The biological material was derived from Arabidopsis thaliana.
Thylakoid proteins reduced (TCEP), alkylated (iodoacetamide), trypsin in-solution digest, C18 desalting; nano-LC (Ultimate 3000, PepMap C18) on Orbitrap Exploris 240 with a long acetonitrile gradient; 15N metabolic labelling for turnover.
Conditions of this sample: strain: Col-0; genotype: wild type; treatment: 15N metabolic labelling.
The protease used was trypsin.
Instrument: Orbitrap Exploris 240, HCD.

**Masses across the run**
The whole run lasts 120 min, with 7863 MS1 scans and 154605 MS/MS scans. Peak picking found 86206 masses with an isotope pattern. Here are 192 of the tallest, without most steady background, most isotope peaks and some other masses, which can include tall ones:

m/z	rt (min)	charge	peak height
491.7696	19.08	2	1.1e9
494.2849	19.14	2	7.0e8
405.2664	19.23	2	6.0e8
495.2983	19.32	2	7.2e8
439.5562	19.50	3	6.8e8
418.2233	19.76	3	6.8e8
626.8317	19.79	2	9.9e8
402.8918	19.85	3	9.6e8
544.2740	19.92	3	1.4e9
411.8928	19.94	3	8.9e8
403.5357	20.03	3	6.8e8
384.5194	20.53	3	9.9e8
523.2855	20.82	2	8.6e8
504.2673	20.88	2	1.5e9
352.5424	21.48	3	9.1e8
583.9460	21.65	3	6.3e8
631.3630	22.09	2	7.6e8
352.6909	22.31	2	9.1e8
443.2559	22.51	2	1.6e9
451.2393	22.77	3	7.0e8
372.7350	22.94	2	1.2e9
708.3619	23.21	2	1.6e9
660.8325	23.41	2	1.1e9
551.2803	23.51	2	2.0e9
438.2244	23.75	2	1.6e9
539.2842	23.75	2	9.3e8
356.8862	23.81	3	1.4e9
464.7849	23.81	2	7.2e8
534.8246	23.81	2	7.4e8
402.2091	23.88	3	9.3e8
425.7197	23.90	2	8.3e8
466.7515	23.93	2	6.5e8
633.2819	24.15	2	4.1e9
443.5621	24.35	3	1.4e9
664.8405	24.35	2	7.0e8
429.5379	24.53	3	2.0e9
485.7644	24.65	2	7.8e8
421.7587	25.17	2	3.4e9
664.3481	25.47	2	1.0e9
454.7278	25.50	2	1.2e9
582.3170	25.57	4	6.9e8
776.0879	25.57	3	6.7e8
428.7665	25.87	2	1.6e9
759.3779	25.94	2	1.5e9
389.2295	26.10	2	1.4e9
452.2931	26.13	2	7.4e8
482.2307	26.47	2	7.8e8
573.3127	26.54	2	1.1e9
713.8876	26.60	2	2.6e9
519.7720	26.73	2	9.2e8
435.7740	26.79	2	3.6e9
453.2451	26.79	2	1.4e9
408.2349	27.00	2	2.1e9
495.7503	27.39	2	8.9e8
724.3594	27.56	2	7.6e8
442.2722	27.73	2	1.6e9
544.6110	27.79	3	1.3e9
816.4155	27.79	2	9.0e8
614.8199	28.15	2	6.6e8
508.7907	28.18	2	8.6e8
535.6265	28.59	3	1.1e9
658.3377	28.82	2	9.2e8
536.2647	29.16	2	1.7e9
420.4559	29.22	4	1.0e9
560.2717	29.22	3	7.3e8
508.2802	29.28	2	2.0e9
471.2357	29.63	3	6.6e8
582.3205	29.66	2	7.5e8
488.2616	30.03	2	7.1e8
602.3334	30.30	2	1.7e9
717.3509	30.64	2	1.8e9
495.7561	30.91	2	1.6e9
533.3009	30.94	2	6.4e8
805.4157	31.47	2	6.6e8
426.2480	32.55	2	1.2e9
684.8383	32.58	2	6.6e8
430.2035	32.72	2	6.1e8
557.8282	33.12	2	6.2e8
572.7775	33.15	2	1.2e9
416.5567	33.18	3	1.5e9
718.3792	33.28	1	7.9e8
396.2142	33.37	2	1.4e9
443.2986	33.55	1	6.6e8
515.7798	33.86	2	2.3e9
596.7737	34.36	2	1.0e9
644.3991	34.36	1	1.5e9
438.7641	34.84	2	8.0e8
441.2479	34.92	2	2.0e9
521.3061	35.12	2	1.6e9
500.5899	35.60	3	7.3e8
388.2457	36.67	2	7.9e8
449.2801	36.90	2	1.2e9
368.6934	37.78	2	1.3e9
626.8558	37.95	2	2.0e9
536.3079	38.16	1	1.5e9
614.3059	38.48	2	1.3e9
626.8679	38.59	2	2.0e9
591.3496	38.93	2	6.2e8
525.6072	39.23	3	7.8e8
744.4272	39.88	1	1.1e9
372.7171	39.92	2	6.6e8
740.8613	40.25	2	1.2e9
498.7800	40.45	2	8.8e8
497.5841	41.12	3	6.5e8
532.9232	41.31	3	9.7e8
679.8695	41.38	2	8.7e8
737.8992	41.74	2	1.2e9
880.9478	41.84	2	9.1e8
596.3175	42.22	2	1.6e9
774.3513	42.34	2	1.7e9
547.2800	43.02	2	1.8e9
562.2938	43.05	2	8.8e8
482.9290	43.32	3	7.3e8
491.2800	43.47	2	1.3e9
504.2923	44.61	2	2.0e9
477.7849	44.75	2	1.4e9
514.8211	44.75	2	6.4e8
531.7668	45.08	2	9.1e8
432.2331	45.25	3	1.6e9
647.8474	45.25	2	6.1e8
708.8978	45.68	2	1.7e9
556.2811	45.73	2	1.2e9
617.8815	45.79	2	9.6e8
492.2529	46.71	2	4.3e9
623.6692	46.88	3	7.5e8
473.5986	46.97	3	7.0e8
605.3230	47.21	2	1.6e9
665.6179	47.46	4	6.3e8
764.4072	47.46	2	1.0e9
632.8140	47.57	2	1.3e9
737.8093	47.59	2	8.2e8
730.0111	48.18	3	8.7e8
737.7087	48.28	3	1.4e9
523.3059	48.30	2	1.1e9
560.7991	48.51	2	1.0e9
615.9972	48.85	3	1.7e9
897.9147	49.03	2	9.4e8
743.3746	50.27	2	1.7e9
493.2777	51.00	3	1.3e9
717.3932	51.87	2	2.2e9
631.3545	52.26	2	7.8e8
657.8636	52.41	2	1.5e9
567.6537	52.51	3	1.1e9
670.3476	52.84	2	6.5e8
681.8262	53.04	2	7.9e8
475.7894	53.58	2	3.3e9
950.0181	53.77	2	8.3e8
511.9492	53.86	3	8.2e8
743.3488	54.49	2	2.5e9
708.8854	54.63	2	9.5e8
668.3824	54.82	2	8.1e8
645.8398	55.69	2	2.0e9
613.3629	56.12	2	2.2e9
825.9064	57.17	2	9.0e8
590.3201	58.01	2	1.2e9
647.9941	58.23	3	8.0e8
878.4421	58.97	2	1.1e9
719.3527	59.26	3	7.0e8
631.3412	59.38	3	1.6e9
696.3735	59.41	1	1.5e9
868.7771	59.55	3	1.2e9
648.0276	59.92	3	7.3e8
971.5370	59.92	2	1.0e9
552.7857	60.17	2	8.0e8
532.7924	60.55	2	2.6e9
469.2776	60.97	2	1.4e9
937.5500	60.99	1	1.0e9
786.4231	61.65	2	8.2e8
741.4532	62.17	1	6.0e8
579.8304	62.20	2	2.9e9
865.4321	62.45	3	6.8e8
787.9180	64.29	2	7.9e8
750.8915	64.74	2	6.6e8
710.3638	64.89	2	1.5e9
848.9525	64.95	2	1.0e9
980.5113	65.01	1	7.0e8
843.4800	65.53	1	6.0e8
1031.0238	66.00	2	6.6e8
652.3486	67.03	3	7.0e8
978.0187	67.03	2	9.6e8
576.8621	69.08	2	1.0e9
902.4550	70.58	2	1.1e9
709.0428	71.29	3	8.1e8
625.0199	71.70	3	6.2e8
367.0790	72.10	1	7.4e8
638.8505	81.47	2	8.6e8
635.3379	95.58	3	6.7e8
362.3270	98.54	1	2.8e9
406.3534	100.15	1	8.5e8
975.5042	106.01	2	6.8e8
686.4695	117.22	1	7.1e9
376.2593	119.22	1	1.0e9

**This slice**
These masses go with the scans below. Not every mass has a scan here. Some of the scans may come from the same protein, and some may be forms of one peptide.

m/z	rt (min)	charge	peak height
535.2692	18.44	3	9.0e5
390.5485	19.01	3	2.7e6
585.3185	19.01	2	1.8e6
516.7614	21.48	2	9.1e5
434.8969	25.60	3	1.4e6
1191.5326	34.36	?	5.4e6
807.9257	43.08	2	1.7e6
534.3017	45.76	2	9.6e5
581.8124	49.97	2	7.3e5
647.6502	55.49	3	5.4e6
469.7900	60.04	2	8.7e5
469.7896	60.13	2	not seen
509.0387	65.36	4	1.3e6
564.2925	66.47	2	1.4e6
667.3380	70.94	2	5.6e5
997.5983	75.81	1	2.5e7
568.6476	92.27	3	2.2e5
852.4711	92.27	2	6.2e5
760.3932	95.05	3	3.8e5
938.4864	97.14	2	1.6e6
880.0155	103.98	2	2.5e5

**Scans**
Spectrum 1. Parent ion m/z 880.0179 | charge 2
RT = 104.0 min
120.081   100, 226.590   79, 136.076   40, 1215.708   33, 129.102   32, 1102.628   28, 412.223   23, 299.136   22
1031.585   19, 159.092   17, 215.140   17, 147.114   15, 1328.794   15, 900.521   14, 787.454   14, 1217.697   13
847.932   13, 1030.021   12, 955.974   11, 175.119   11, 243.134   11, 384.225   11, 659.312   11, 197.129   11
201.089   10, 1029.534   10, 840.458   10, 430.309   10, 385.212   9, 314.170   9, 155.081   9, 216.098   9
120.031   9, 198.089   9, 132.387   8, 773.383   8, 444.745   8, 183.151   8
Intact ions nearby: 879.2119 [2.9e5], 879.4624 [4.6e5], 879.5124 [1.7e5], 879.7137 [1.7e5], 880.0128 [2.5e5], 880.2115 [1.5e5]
Peaks accounted for:
| m/z | ion |
|---|---|
| 147.114 | y1 +K |
| 430.309 | y4 +GIL |
| 787.454 | y7 +EEV |
| 1031.585 | y9 +ML |
| 1102.628 | y10 +A |
| 1215.708 | y11 +L |
| 1328.794 | y12 +I |
| 216.098 | b3 +GSA |
| 129.102 | y1-H2O |
| 198.089 | b3-H2O |
| 299.136 | b4-H2O |
| 412.223 | b5-H2O |
| 840.458 | b9-H2O |
Match: GSATIILAMLEEVGILK via the M+1 peak
Est. probability: 99%
Protein: Probable protein phosphatase 2C 26 (At2g30170, O64730)

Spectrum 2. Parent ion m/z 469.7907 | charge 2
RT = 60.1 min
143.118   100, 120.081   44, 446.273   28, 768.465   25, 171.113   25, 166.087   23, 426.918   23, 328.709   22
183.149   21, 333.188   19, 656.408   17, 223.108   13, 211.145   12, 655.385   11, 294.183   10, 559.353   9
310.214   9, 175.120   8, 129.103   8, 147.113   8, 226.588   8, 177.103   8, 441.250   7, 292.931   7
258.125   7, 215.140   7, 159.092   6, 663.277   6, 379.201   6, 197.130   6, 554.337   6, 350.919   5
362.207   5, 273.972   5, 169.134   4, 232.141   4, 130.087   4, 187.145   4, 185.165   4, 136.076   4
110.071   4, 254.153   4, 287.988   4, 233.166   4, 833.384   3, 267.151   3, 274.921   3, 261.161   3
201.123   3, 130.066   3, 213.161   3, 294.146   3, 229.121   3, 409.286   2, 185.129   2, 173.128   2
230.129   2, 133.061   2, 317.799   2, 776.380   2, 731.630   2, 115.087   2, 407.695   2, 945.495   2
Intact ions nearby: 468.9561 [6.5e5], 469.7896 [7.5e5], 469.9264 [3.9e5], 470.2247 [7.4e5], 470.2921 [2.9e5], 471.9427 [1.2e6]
Peaks accounted for:
| m/z | ion |
|---|---|
| 147.113 | y1 +K |
| 294.183 | y2 +F |
| 441.250 | y3 +F |
| 554.337 | y4 +L |
| 655.385 | y5 +T |
| 768.465 | y6 +L |
| 171.113 | b2 +AV |
| 129.103 | y1-H2O |
| 130.087 | y1-NH3 |
| 143.118 | a2 |
| 362.207 | internal-TLF |
| 120.081 | Imm-F |
Match: AVLTLFFK
Est. probability: 99%
Protein: Transcription termination factor MTERF5, chloroplastic (MTERF5, F4JVI3)

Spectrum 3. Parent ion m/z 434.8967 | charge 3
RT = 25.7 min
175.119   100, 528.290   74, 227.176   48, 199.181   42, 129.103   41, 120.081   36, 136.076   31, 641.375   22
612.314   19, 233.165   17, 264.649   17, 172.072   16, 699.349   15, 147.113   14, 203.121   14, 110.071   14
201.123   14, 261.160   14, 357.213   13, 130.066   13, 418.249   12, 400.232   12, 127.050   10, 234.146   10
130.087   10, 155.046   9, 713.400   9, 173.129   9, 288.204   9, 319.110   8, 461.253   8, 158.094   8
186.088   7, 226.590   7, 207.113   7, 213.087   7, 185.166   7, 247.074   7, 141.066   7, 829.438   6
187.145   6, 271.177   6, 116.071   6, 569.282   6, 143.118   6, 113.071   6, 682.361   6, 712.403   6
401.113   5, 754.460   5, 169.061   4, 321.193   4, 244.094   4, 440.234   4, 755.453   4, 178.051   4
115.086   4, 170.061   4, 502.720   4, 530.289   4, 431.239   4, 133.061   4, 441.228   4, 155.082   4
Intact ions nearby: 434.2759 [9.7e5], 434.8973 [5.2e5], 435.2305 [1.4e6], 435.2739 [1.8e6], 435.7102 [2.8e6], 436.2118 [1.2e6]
Peaks accounted for:
| m/z | ion |
|---|---|
| 147.113 | y1 +K |
| 234.146 | y2 +S |
| 712.403 | y6 |
| 201.123 | b2 +LS |
| 129.103 | y1-H2O |
| 130.087 | y1-NH3 |
| 173.129 | a2 |
| 110.071 | Imm-H |
Match: LSTSAMHVLESK
Est. probability: 90%
Protein: Nuclear pore complex protein NUP155 (NUP155, F4HXV6)

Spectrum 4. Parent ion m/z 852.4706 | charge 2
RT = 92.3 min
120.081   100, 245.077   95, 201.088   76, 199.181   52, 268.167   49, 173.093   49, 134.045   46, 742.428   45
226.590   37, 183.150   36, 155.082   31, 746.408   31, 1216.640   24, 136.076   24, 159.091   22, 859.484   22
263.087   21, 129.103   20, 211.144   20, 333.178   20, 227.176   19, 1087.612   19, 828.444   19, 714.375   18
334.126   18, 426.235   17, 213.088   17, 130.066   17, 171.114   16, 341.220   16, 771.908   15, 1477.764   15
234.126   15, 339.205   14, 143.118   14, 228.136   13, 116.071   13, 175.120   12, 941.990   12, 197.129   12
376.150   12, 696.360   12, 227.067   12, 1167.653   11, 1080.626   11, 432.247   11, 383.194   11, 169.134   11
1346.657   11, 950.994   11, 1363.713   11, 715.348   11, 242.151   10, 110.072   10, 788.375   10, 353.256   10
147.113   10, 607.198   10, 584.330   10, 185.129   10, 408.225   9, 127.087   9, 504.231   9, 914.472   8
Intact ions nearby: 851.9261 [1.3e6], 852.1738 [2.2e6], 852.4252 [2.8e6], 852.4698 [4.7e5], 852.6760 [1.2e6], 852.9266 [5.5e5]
Peaks accounted for:
| m/z | ion |
|---|---|
| 147.113 | y1 +K |
| 333.178 | y3 +AD |
| 432.247 | y4 +V |
| 746.408 | y7 +SNI |
| 859.484 | y8 +I |
| 1087.612 | y10 +DL |
| 1216.640 | y11 +E |
| 1363.713 | y12 +F |
| 1477.764 | y13 +N |
| 227.176 | b2 +II |
| 341.220 | b3 +N |
| 129.103 | y1-H2O |
| 199.181 | a2 |
| 120.081 | Imm-F |
Match: IINFEDLISNIVADK
Est. probability: 99%
Protein: Nuclear pore complex protein NUP155 (NUP155, F4HXV6)

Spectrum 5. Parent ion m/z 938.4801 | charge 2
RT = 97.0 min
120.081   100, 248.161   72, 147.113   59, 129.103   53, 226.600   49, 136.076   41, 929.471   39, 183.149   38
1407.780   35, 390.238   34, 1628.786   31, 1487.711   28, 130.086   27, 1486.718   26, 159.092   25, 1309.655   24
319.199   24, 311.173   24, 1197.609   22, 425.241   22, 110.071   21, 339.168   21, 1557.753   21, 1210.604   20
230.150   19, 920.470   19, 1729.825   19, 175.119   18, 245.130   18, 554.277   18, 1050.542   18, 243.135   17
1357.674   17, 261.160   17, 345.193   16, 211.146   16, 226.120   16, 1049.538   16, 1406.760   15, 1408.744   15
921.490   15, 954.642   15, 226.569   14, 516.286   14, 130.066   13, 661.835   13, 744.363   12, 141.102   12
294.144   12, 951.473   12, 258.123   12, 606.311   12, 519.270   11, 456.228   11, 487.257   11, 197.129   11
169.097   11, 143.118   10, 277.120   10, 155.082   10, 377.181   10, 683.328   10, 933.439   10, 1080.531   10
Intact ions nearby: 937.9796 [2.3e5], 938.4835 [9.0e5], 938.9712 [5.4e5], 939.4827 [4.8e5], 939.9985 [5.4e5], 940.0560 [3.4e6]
Peaks accounted for:
| m/z | ion |
|---|---|
| 147.113 | y1 +K |
| 248.161 | y2 +T |
| 319.199 | y3 +A |
| 390.238 | y4 +A |
| 519.270 | y5 +E |
| 951.473 | y8 +REF |
| 1080.531 | y9 +E |
| 661.835 | y11 2+ +EI |
| 425.241 | b4 |
| 554.277 | b5 +E |
| 683.328 | b6 +E |
| 1210.604 | b10 |
| 1357.674 | b11 +F |
| 1486.718 | b12 +E |
| 1557.753 | b13 +A |
| 1628.786 | b14 +A |
| 1729.825 | b15 +T |
| 129.103 | y1-H2O |
| 130.086 | y1-NH3 |
| 230.150 | y2-H2O |
| 294.144 | b3-H2O |
| 929.471 | p-H2O 2+ |
| 243.135 | internal-LE |
| 277.120 | internal-EF |
| 120.081 | Imm-F |
| 1487.711 | b12 isotope |
Match: [-17.0265]-QSLLEEIEREFEAATK
Est. probability: 99%
Protein: TSK-associating protein 1 (TSA1, F4ICX9)

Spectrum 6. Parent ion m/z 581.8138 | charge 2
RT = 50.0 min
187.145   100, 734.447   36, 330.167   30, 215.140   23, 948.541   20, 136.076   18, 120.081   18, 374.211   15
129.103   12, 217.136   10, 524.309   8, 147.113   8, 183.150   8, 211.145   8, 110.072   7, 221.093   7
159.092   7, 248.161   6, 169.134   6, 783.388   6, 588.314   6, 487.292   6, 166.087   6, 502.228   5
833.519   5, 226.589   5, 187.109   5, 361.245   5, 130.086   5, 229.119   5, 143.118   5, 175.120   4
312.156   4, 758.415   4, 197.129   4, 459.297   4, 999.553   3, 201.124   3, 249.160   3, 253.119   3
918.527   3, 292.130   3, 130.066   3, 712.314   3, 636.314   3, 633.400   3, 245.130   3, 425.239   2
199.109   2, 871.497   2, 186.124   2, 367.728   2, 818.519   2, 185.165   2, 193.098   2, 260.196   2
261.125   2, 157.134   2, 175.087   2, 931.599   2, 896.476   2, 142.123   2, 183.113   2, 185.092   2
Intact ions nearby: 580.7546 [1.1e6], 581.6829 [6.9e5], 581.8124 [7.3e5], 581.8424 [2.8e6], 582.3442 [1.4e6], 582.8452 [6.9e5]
Peaks accounted for:
| m/z | ion |
|---|---|
| 147.113 | y1 +K |
| 260.196 | y2 +L |
| 758.415 | y6 |
| 871.497 | y7 +L |
| 999.553 | y9 +GA |
| 221.093 | b2 +YG |
| 292.130 | b3 +A |
| 129.103 | y1-H2O |
| 130.086 | y1-NH3 |
| 193.098 | a2 |
| 120.081 | Imm-F |
| 136.076 | Imm-Y |
Match: YGALYTFSLK
Est. probability: 90%
Protein: Transcription termination factor MTERF5, chloroplastic (MTERF5, F4JVI3)

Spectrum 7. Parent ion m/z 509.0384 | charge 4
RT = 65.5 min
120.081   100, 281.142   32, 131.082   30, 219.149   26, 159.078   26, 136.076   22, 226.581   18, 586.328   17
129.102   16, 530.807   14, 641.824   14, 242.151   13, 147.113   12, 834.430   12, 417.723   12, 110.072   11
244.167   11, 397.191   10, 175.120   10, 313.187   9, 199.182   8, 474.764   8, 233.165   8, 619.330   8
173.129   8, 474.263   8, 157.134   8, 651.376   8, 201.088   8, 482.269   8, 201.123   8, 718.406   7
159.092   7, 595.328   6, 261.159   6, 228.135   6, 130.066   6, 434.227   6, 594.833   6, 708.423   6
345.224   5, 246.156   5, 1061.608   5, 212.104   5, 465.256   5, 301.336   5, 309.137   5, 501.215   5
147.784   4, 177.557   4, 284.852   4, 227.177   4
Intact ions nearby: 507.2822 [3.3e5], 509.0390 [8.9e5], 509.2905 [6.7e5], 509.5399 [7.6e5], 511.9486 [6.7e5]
Peaks accounted for:
| m/z | ion |
|---|---|
| 175.120 | y1 +R |
| 246.156 | y2 +A |
| 345.224 | y3 +V |
| 619.330 | y5 +HH |
| 834.430 | y7 +SQ |
| 417.723 | y7 2+ |
| 474.263 | y8 2+ +L |
| 530.807 | y9 2+ +L |
| 594.833 | y10 2+ +Q |
| 651.376 | y11 2+ +L |
| 159.078 | b2 +SA |
| 465.256 | y4-NH3 |
| 586.328 | y10-NH3 2+ |
| 131.082 | a2 |
| 173.129 | internal-LS-CO |
| 199.182 | internal-LL-CO |
| 201.088 | internal-AE |
| 201.123 | internal-LS |
| 227.177 | internal-LL |
| 233.165 | internal-LF-CO |
| 242.151 | internal-LQ |
| 261.159 | internal-LF |
| 110.072 | Imm-H |
| 120.081 | Imm-F |
| 474.764 | y8 2+ isotope |
Match: SAEALFLLQLLSQHHVAR
Est. probability: 99%
Protein: Nuclear pore complex protein NUP155 (NUP155, F4HXV6)

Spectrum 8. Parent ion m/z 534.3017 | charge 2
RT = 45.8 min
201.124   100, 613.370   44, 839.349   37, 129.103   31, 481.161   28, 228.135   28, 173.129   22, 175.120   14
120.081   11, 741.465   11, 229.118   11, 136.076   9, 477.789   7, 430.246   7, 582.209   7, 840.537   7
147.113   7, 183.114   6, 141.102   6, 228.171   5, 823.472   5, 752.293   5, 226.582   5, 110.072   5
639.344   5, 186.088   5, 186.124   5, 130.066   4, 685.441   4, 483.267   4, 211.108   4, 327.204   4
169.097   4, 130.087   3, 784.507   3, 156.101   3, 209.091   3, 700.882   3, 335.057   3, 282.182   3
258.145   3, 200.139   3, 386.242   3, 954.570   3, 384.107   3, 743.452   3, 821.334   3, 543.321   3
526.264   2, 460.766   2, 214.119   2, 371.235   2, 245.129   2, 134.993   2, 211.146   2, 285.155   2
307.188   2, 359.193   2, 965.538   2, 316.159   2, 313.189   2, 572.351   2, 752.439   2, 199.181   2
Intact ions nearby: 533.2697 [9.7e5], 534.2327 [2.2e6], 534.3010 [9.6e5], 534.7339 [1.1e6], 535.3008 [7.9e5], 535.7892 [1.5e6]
Peaks accounted for:
| m/z | ion |
|---|---|
| 175.120 | y1 +R |
| 526.264 | y4 +TYS |
| 639.344 | y5 +L |
| 752.439 | y6 +I |
| 823.472 | y7 +A |
| 460.766 | y8 2+ +P |
| 245.129 | b2 +FP |
| 120.081 | Imm-F |
| 136.076 | Imm-Y |
Match: FPAILTYSR
Est. probability: 90%
Protein: Transcription termination factor MTERF5, chloroplastic (MTERF5, F4JVI3)

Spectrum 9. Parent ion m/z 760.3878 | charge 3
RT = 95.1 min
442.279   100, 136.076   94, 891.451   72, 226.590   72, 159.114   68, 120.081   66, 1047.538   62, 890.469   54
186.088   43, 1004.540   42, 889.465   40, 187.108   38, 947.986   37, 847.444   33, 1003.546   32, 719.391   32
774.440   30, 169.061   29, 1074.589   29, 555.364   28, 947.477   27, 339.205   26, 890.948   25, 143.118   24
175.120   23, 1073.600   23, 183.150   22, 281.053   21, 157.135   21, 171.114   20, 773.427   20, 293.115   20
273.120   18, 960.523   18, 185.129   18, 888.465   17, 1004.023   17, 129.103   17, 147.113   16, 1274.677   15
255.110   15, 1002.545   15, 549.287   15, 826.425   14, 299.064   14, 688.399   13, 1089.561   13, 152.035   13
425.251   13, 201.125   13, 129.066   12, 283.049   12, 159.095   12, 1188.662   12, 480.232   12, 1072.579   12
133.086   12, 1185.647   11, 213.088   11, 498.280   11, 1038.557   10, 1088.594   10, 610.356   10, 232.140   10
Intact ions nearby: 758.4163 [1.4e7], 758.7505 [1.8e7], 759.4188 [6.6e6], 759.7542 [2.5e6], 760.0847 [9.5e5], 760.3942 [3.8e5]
Peaks accounted for:
| m/z | ion |
|---|---|
| 147.113 | y1 +K |
| 719.391 | y7 |
| 826.425 | y14 2+ |
| 890.948 | y15 2+ +E |
| 947.477 | y16 2+ +L |
| 1004.023 | y17 2+ +L |
| 1047.538 | y18 2+ +S |
| 186.088 | b2 +GQ |
| 273.120 | b3 +S |
| 129.103 | y1-H2O |
| 169.061 | b2-NH3 |
| 255.110 | b3-H2O |
| 120.081 | Imm-F |
| 947.986 | y16 2+ isotope |
Match: GQSLLEEIEREFEAATESLK
Est. probability: 90%
Protein: TSK-associating protein 1 (TSA1, F4ICX9)

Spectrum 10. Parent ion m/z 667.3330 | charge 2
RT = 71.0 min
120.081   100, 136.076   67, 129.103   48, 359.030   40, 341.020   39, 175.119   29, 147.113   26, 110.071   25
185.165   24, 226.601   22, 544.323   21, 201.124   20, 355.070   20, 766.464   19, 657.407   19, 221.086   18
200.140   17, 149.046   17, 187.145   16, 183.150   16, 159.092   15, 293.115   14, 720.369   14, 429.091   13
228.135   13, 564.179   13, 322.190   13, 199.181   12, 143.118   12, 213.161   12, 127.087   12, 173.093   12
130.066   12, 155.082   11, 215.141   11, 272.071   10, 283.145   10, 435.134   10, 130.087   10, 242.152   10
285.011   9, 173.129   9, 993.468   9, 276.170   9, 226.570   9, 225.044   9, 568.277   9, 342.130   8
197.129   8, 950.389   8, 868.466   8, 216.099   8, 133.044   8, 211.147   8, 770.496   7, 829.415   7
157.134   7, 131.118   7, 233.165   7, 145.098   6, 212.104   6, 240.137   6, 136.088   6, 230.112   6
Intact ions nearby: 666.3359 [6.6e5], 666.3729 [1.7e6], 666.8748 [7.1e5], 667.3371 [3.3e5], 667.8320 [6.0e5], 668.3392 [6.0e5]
Peaks accounted for:
| m/z | ion |
|---|---|
| 175.119 | y1 +R |
| 544.323 | y5 |
| 657.407 | y6 +I |
| 770.496 | y7 +I |
| 272.071 | b2 +[-17.0265]-QC[+57.0215] |
| 435.134 | b3 +Y |
| 564.179 | b4 +E |
| 133.044 | Imm-C(cam) |
| 136.076 | Imm-Y |
Match: [-17.0265]-QC[+57.0215]YEIIANALR
Est. probability: 99%
Protein: Nuclear pore complex protein NUP155 (NUP155, F4HXV6)

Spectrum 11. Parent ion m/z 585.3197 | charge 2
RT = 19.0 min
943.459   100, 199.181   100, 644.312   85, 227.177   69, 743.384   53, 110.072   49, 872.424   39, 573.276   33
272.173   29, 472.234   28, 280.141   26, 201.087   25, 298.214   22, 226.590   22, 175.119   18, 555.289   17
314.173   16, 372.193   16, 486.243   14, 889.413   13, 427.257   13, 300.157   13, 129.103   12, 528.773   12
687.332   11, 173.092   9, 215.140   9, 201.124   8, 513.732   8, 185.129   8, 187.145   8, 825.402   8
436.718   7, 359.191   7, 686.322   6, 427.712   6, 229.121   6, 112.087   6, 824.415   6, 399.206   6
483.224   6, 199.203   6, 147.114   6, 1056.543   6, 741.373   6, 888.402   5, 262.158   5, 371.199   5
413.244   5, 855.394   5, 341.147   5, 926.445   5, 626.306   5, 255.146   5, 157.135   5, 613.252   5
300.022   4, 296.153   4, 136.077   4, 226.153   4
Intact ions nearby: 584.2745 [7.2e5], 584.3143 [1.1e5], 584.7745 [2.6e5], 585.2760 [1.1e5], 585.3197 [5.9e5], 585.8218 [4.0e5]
Peaks accounted for:
| m/z | ion |
|---|---|
| 175.119 | y1 +R |
| 399.206 | y3 +HS |
| 486.243 | y4 +S |
| 573.276 | y5 +S |
| 644.312 | y6 +A |
| 743.384 | y7 +V |
| 372.193 | y7 2+ |
| 872.424 | y8 +E |
| 436.718 | y8 2+ |
| 943.459 | y9 +A |
| 472.234 | y9 2+ |
| 1056.543 | y10 +L |
| 528.773 | y10 2+ |
| 227.177 | b2 +LL |
| 298.214 | b3 +A |
| 427.257 | b4 +E |
| 626.306 | y6-H2O |
| 855.394 | y8-NH3 |
| 427.712 | y8-H2O 2+ |
| 926.445 | y9-NH3 |
| 199.181 | a2 |
| 157.135 | internal-LA-CO |
| 173.092 | internal-AE-CO |
| 185.129 | internal-LA |
| 201.087 | internal-AE |
| 201.124 | internal-EV-CO |
| 229.121 | internal-EV |
| 300.157 | internal-AEV |
| 314.173 | internal-LAE |
| 110.072 | Imm-H |
| 112.087 | Imm-R-NH3 |
Match: LLAEVASSHSR
Est. probability: 99%
Protein: Probable protein phosphatase 2C 26 (At2g30170, O64730)

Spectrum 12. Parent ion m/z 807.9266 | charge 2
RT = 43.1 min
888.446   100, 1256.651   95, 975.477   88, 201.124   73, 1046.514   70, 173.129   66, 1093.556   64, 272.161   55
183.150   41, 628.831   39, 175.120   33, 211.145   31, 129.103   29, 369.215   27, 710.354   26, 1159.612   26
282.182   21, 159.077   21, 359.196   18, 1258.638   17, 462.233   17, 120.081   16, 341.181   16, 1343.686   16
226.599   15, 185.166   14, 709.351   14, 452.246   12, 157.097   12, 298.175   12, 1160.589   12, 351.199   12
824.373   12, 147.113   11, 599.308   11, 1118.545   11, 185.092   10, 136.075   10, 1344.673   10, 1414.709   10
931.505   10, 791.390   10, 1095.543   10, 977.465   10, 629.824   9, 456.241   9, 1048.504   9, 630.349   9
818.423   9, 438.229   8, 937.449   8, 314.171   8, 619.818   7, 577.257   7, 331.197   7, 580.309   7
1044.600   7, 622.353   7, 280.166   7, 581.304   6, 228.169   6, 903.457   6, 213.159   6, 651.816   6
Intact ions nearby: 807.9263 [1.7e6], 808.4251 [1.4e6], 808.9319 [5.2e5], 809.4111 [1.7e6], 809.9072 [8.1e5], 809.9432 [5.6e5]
Peaks accounted for:
| m/z | ion |
|---|---|
| 175.120 | y1 +R |
| 462.233 | y4 +EAS |
| 577.257 | y5 +D |
| 791.390 | y7 +TL |
| 888.446 | y8 +P |
| 975.477 | y9 +S |
| 1046.514 | y10 +A |
| 580.309 | y11 2+ +L |
| 1256.651 | y12 +P |
| 628.831 | y12 2+ |
| 1343.686 | y13 +S |
| 201.124 | b2 +SL |
| 272.161 | b3 +A |
| 359.196 | b4 +S |
| 341.181 | b4-H2O |
| 622.353 | b7-H2O |
| 173.129 | a2 |
| 331.197 | a4 |
| 157.097 | internal-SP-CO |
| 159.077 | internal-AS |
| 183.150 | internal-PL-CO |
| 185.092 | internal-SP |
| 211.145 | internal-PL |
| 280.166 | internal-SPL-H2O |
| 282.182 | internal-PLA |
| 298.175 | internal-SPL |
| 369.215 | internal-LASP |
Match: SLASPLASPTLDEASR
Est. probability: 99%
Protein: Nuclear pore complex protein NUP155 (NUP155, F4HXV6)

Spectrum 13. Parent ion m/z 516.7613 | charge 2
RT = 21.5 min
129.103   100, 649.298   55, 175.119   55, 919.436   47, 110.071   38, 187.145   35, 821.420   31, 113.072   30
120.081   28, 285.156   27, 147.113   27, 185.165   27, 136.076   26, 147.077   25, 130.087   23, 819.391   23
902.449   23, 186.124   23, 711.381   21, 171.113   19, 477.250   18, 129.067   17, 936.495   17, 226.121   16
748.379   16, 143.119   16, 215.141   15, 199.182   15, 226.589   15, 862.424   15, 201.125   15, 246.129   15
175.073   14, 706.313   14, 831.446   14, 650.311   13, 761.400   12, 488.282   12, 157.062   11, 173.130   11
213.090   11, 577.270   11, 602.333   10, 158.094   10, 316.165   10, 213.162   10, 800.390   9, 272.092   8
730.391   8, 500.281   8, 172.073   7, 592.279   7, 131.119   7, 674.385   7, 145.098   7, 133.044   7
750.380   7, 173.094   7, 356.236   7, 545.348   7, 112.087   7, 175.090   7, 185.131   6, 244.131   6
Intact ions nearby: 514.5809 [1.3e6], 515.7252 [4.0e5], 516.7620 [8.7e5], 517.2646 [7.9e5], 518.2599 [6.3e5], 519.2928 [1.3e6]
Peaks accounted for:
| m/z | ion |
|---|---|
| 147.113 | y1 +K |
| 477.250 | y4 +C[+57.0215]GL |
| 592.279 | y5 +D |
| 649.298 | y6 +G |
| 748.379 | y7 +V |
| 862.424 | y8 +N |
| 919.436 | y9 +G |
| 171.113 | b2 +IG |
| 285.156 | b3 +N |
| 129.103 | y1-H2O |
| 130.087 | y1-NH3 |
| 143.119 | a2 |
| 133.044 | Imm-C(cam) |
Match: IGNVGDC[+57.0215]GLK
Est. probability: 99%
Protein: Probable protein phosphatase 2C 26 (At2g30170, O64730)

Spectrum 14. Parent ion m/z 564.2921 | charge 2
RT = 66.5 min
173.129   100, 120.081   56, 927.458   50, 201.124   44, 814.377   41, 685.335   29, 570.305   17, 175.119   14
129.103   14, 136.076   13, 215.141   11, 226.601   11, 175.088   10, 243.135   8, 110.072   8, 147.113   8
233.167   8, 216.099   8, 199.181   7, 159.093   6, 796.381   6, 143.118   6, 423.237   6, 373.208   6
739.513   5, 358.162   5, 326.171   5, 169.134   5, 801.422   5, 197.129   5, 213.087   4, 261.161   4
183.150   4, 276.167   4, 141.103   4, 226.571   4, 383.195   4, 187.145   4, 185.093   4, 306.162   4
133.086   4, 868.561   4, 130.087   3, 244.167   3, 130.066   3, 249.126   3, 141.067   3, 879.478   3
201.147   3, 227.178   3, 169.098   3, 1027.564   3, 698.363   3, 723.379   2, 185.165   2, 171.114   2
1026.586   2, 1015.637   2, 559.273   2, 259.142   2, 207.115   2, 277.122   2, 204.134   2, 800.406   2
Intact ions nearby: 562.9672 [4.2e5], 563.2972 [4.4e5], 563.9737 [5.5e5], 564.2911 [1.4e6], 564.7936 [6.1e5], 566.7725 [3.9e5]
Peaks accounted for:
| m/z | ion |
|---|---|
| 175.119 | y1 +R |
| 276.167 | y2 +T |
| 423.237 | y3 +F |
| 570.305 | y4 +F |
| 685.335 | y5 +D |
| 814.377 | y6 +E |
| 927.458 | y7 +L |
| 201.124 | b2 +SL |
| 259.142 | y2-NH3 |
| 173.129 | a2 |
| 199.181 | internal-LL-CO |
| 215.141 | internal-LE-CO |
| 227.178 | internal-LL |
| 243.135 | internal-LE |
| 249.126 | internal-FT |
| 358.162 | internal-LED |
| 120.081 | Imm-F |
Match: SLLEDFFTR
Est. probability: 99%
Protein: Nuclear pore complex protein NUP155 (NUP155, F4HXV6)

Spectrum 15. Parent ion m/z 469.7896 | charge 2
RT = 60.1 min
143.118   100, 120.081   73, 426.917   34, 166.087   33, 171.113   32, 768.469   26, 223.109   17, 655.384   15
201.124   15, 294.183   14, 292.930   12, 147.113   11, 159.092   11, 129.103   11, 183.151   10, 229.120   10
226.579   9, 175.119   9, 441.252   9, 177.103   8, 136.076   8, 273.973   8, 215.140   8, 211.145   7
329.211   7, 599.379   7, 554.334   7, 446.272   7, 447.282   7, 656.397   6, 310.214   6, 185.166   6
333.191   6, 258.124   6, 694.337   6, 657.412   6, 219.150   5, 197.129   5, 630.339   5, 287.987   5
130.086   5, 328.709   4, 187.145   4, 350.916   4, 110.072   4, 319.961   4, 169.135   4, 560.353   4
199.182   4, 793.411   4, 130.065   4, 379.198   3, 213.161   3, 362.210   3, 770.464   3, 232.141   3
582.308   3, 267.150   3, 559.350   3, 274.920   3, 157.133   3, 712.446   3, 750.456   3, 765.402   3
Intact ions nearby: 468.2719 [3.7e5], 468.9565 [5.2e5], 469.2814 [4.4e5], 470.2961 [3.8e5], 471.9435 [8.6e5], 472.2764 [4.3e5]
Same precursor as scan 2 and at about the same time. Recurring here: that scan's b2, y1, y2, y3, y4, y5 and y6.
Peaks accounted for:
| m/z | ion |
|---|---|
| 147.113 | y1 +K |
| 294.183 | y2 +F |
| 441.252 | y3 +F |
| 554.334 | y4 +L |
| 655.384 | y5 +T |
| 768.469 | y6 +L |
| 171.113 | b2 +AV |
| 129.103 | y1-H2O |
| 130.086 | y1-NH3 |
| 750.456 | y6-H2O |
| 143.118 | a2 |
| 185.166 | internal-VL-CO |
| 187.145 | internal-LT-CO |
| 197.129 | internal-LT-H2O |
| 213.161 | internal-VL |
| 215.140 | internal-LT |
| 362.210 | internal-TLF |
| 120.081 | Imm-F |
Match: AVLTLFFK
Est. probability: 99%
Protein: Transcription termination factor MTERF5, chloroplastic (MTERF5, F4JVI3)

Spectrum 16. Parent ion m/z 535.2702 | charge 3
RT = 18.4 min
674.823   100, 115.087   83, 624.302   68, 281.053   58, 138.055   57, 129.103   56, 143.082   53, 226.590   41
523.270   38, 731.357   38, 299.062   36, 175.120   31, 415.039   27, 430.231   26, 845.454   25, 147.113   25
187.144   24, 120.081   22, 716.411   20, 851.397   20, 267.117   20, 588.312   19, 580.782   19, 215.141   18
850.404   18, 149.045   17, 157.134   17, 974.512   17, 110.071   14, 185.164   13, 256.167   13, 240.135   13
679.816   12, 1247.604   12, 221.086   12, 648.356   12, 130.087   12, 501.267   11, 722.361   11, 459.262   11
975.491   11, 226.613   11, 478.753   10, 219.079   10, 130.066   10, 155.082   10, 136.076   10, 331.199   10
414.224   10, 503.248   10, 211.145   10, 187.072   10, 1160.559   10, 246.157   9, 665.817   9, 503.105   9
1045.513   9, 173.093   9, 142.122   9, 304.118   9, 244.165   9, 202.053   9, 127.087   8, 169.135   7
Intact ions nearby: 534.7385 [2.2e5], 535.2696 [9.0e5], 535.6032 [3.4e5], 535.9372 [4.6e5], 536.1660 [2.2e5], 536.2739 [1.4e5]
Peaks accounted for:
| m/z | ion |
|---|---|
| 175.120 | y1 +R |
| 246.157 | y2 +A |
| 459.262 | y4 +NV |
| 588.312 | y5 +E |
| 716.411 | y6 +K |
| 845.454 | y7 +E |
| 523.270 | y9 2+ +AE |
| 1160.559 | y10 +D |
| 580.782 | y10 2+ |
| 1247.604 | y11 +S |
| 624.302 | y11 2+ |
| 674.823 | y12 2+ +T |
| 731.357 | y13 2+ +L |
| 143.082 | b2 +AA |
| 256.167 | b3 +L |
| 414.224 | y7-H2O 2+ |
| 665.817 | y12-H2O 2+ |
| 722.361 | y13-H2O 2+ |
| 115.087 | a2 |
| 187.072 | internal-DA |
| 187.144 | internal-LT-CO |
| 215.141 | internal-LT |
Match: AALTSDAEEKENVAR
Est. probability: 99%
Protein: Nuclear pore complex protein NUP155 (NUP155, F4HXV6)

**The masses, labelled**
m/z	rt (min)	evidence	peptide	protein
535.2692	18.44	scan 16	AALTSDAEEKENVAR	NUP155
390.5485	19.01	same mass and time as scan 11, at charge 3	LLAEVASSHSR	At2g30170
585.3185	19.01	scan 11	LLAEVASSHSR	At2g30170
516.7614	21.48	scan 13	IGNVGDC[+57.0215]GLK	At2g30170
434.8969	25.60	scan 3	LSTSAMHVLESK	NUP155
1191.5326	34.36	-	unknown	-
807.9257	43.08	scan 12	SLASPLASPTLDEASR	NUP155
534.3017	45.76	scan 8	FPAILTYSR	MTERF5
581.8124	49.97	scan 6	YGALYTFSLK	MTERF5
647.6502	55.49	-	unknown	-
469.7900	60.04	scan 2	AVLTLFFK	MTERF5
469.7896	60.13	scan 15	AVLTLFFK	MTERF5
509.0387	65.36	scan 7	SAEALFLLQLLSQHHVAR	NUP155
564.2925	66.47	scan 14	SLLEDFFTR	NUP155
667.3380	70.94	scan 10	[-17.0265]-QC[+57.0215]YEIIANALR	NUP155
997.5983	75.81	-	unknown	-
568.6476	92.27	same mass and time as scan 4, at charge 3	IINFEDLISNIVADK	NUP155
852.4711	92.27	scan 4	IINFEDLISNIVADK	NUP155
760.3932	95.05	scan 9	GQSLLEEIEREFEAATESLK	TSA1
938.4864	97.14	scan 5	[-17.0265]-QSLLEEIEREFEAATK	TSA1
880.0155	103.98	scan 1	GSATIILAMLEEVGILK via the M+1 peak	At2g30170

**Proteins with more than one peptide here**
- Scans 1, 11 and 13: 3 peptides of Probable protein phosphatase 2C 26 (At2g30170, O64730). These scans cover residues 133-159 and 240-250 of its 298 residues.
- Scans 2, 6, 8 and 15: 3 peptides of Transcription termination factor MTERF5, chloroplastic (MTERF5, F4JVI3). These scans cover residues 69-76, 292-300 and 396-405 of its 493 residues.
- Scans 3, 4, 7, 10, 12, 14 and 16: 7 peptides of Nuclear pore complex protein NUP155 (NUP155, F4HXV6). These scans cover residues 566-574, 591-605, 693-704, 797-814, 897-911 and 978-1004 of its 1464 residues.
- Scans 5 and 9: 2 peptides of TSK-associating protein 1 (TSA1, F4ICX9). These scans cover residues 181-196 and 297-316 of its 759 residues.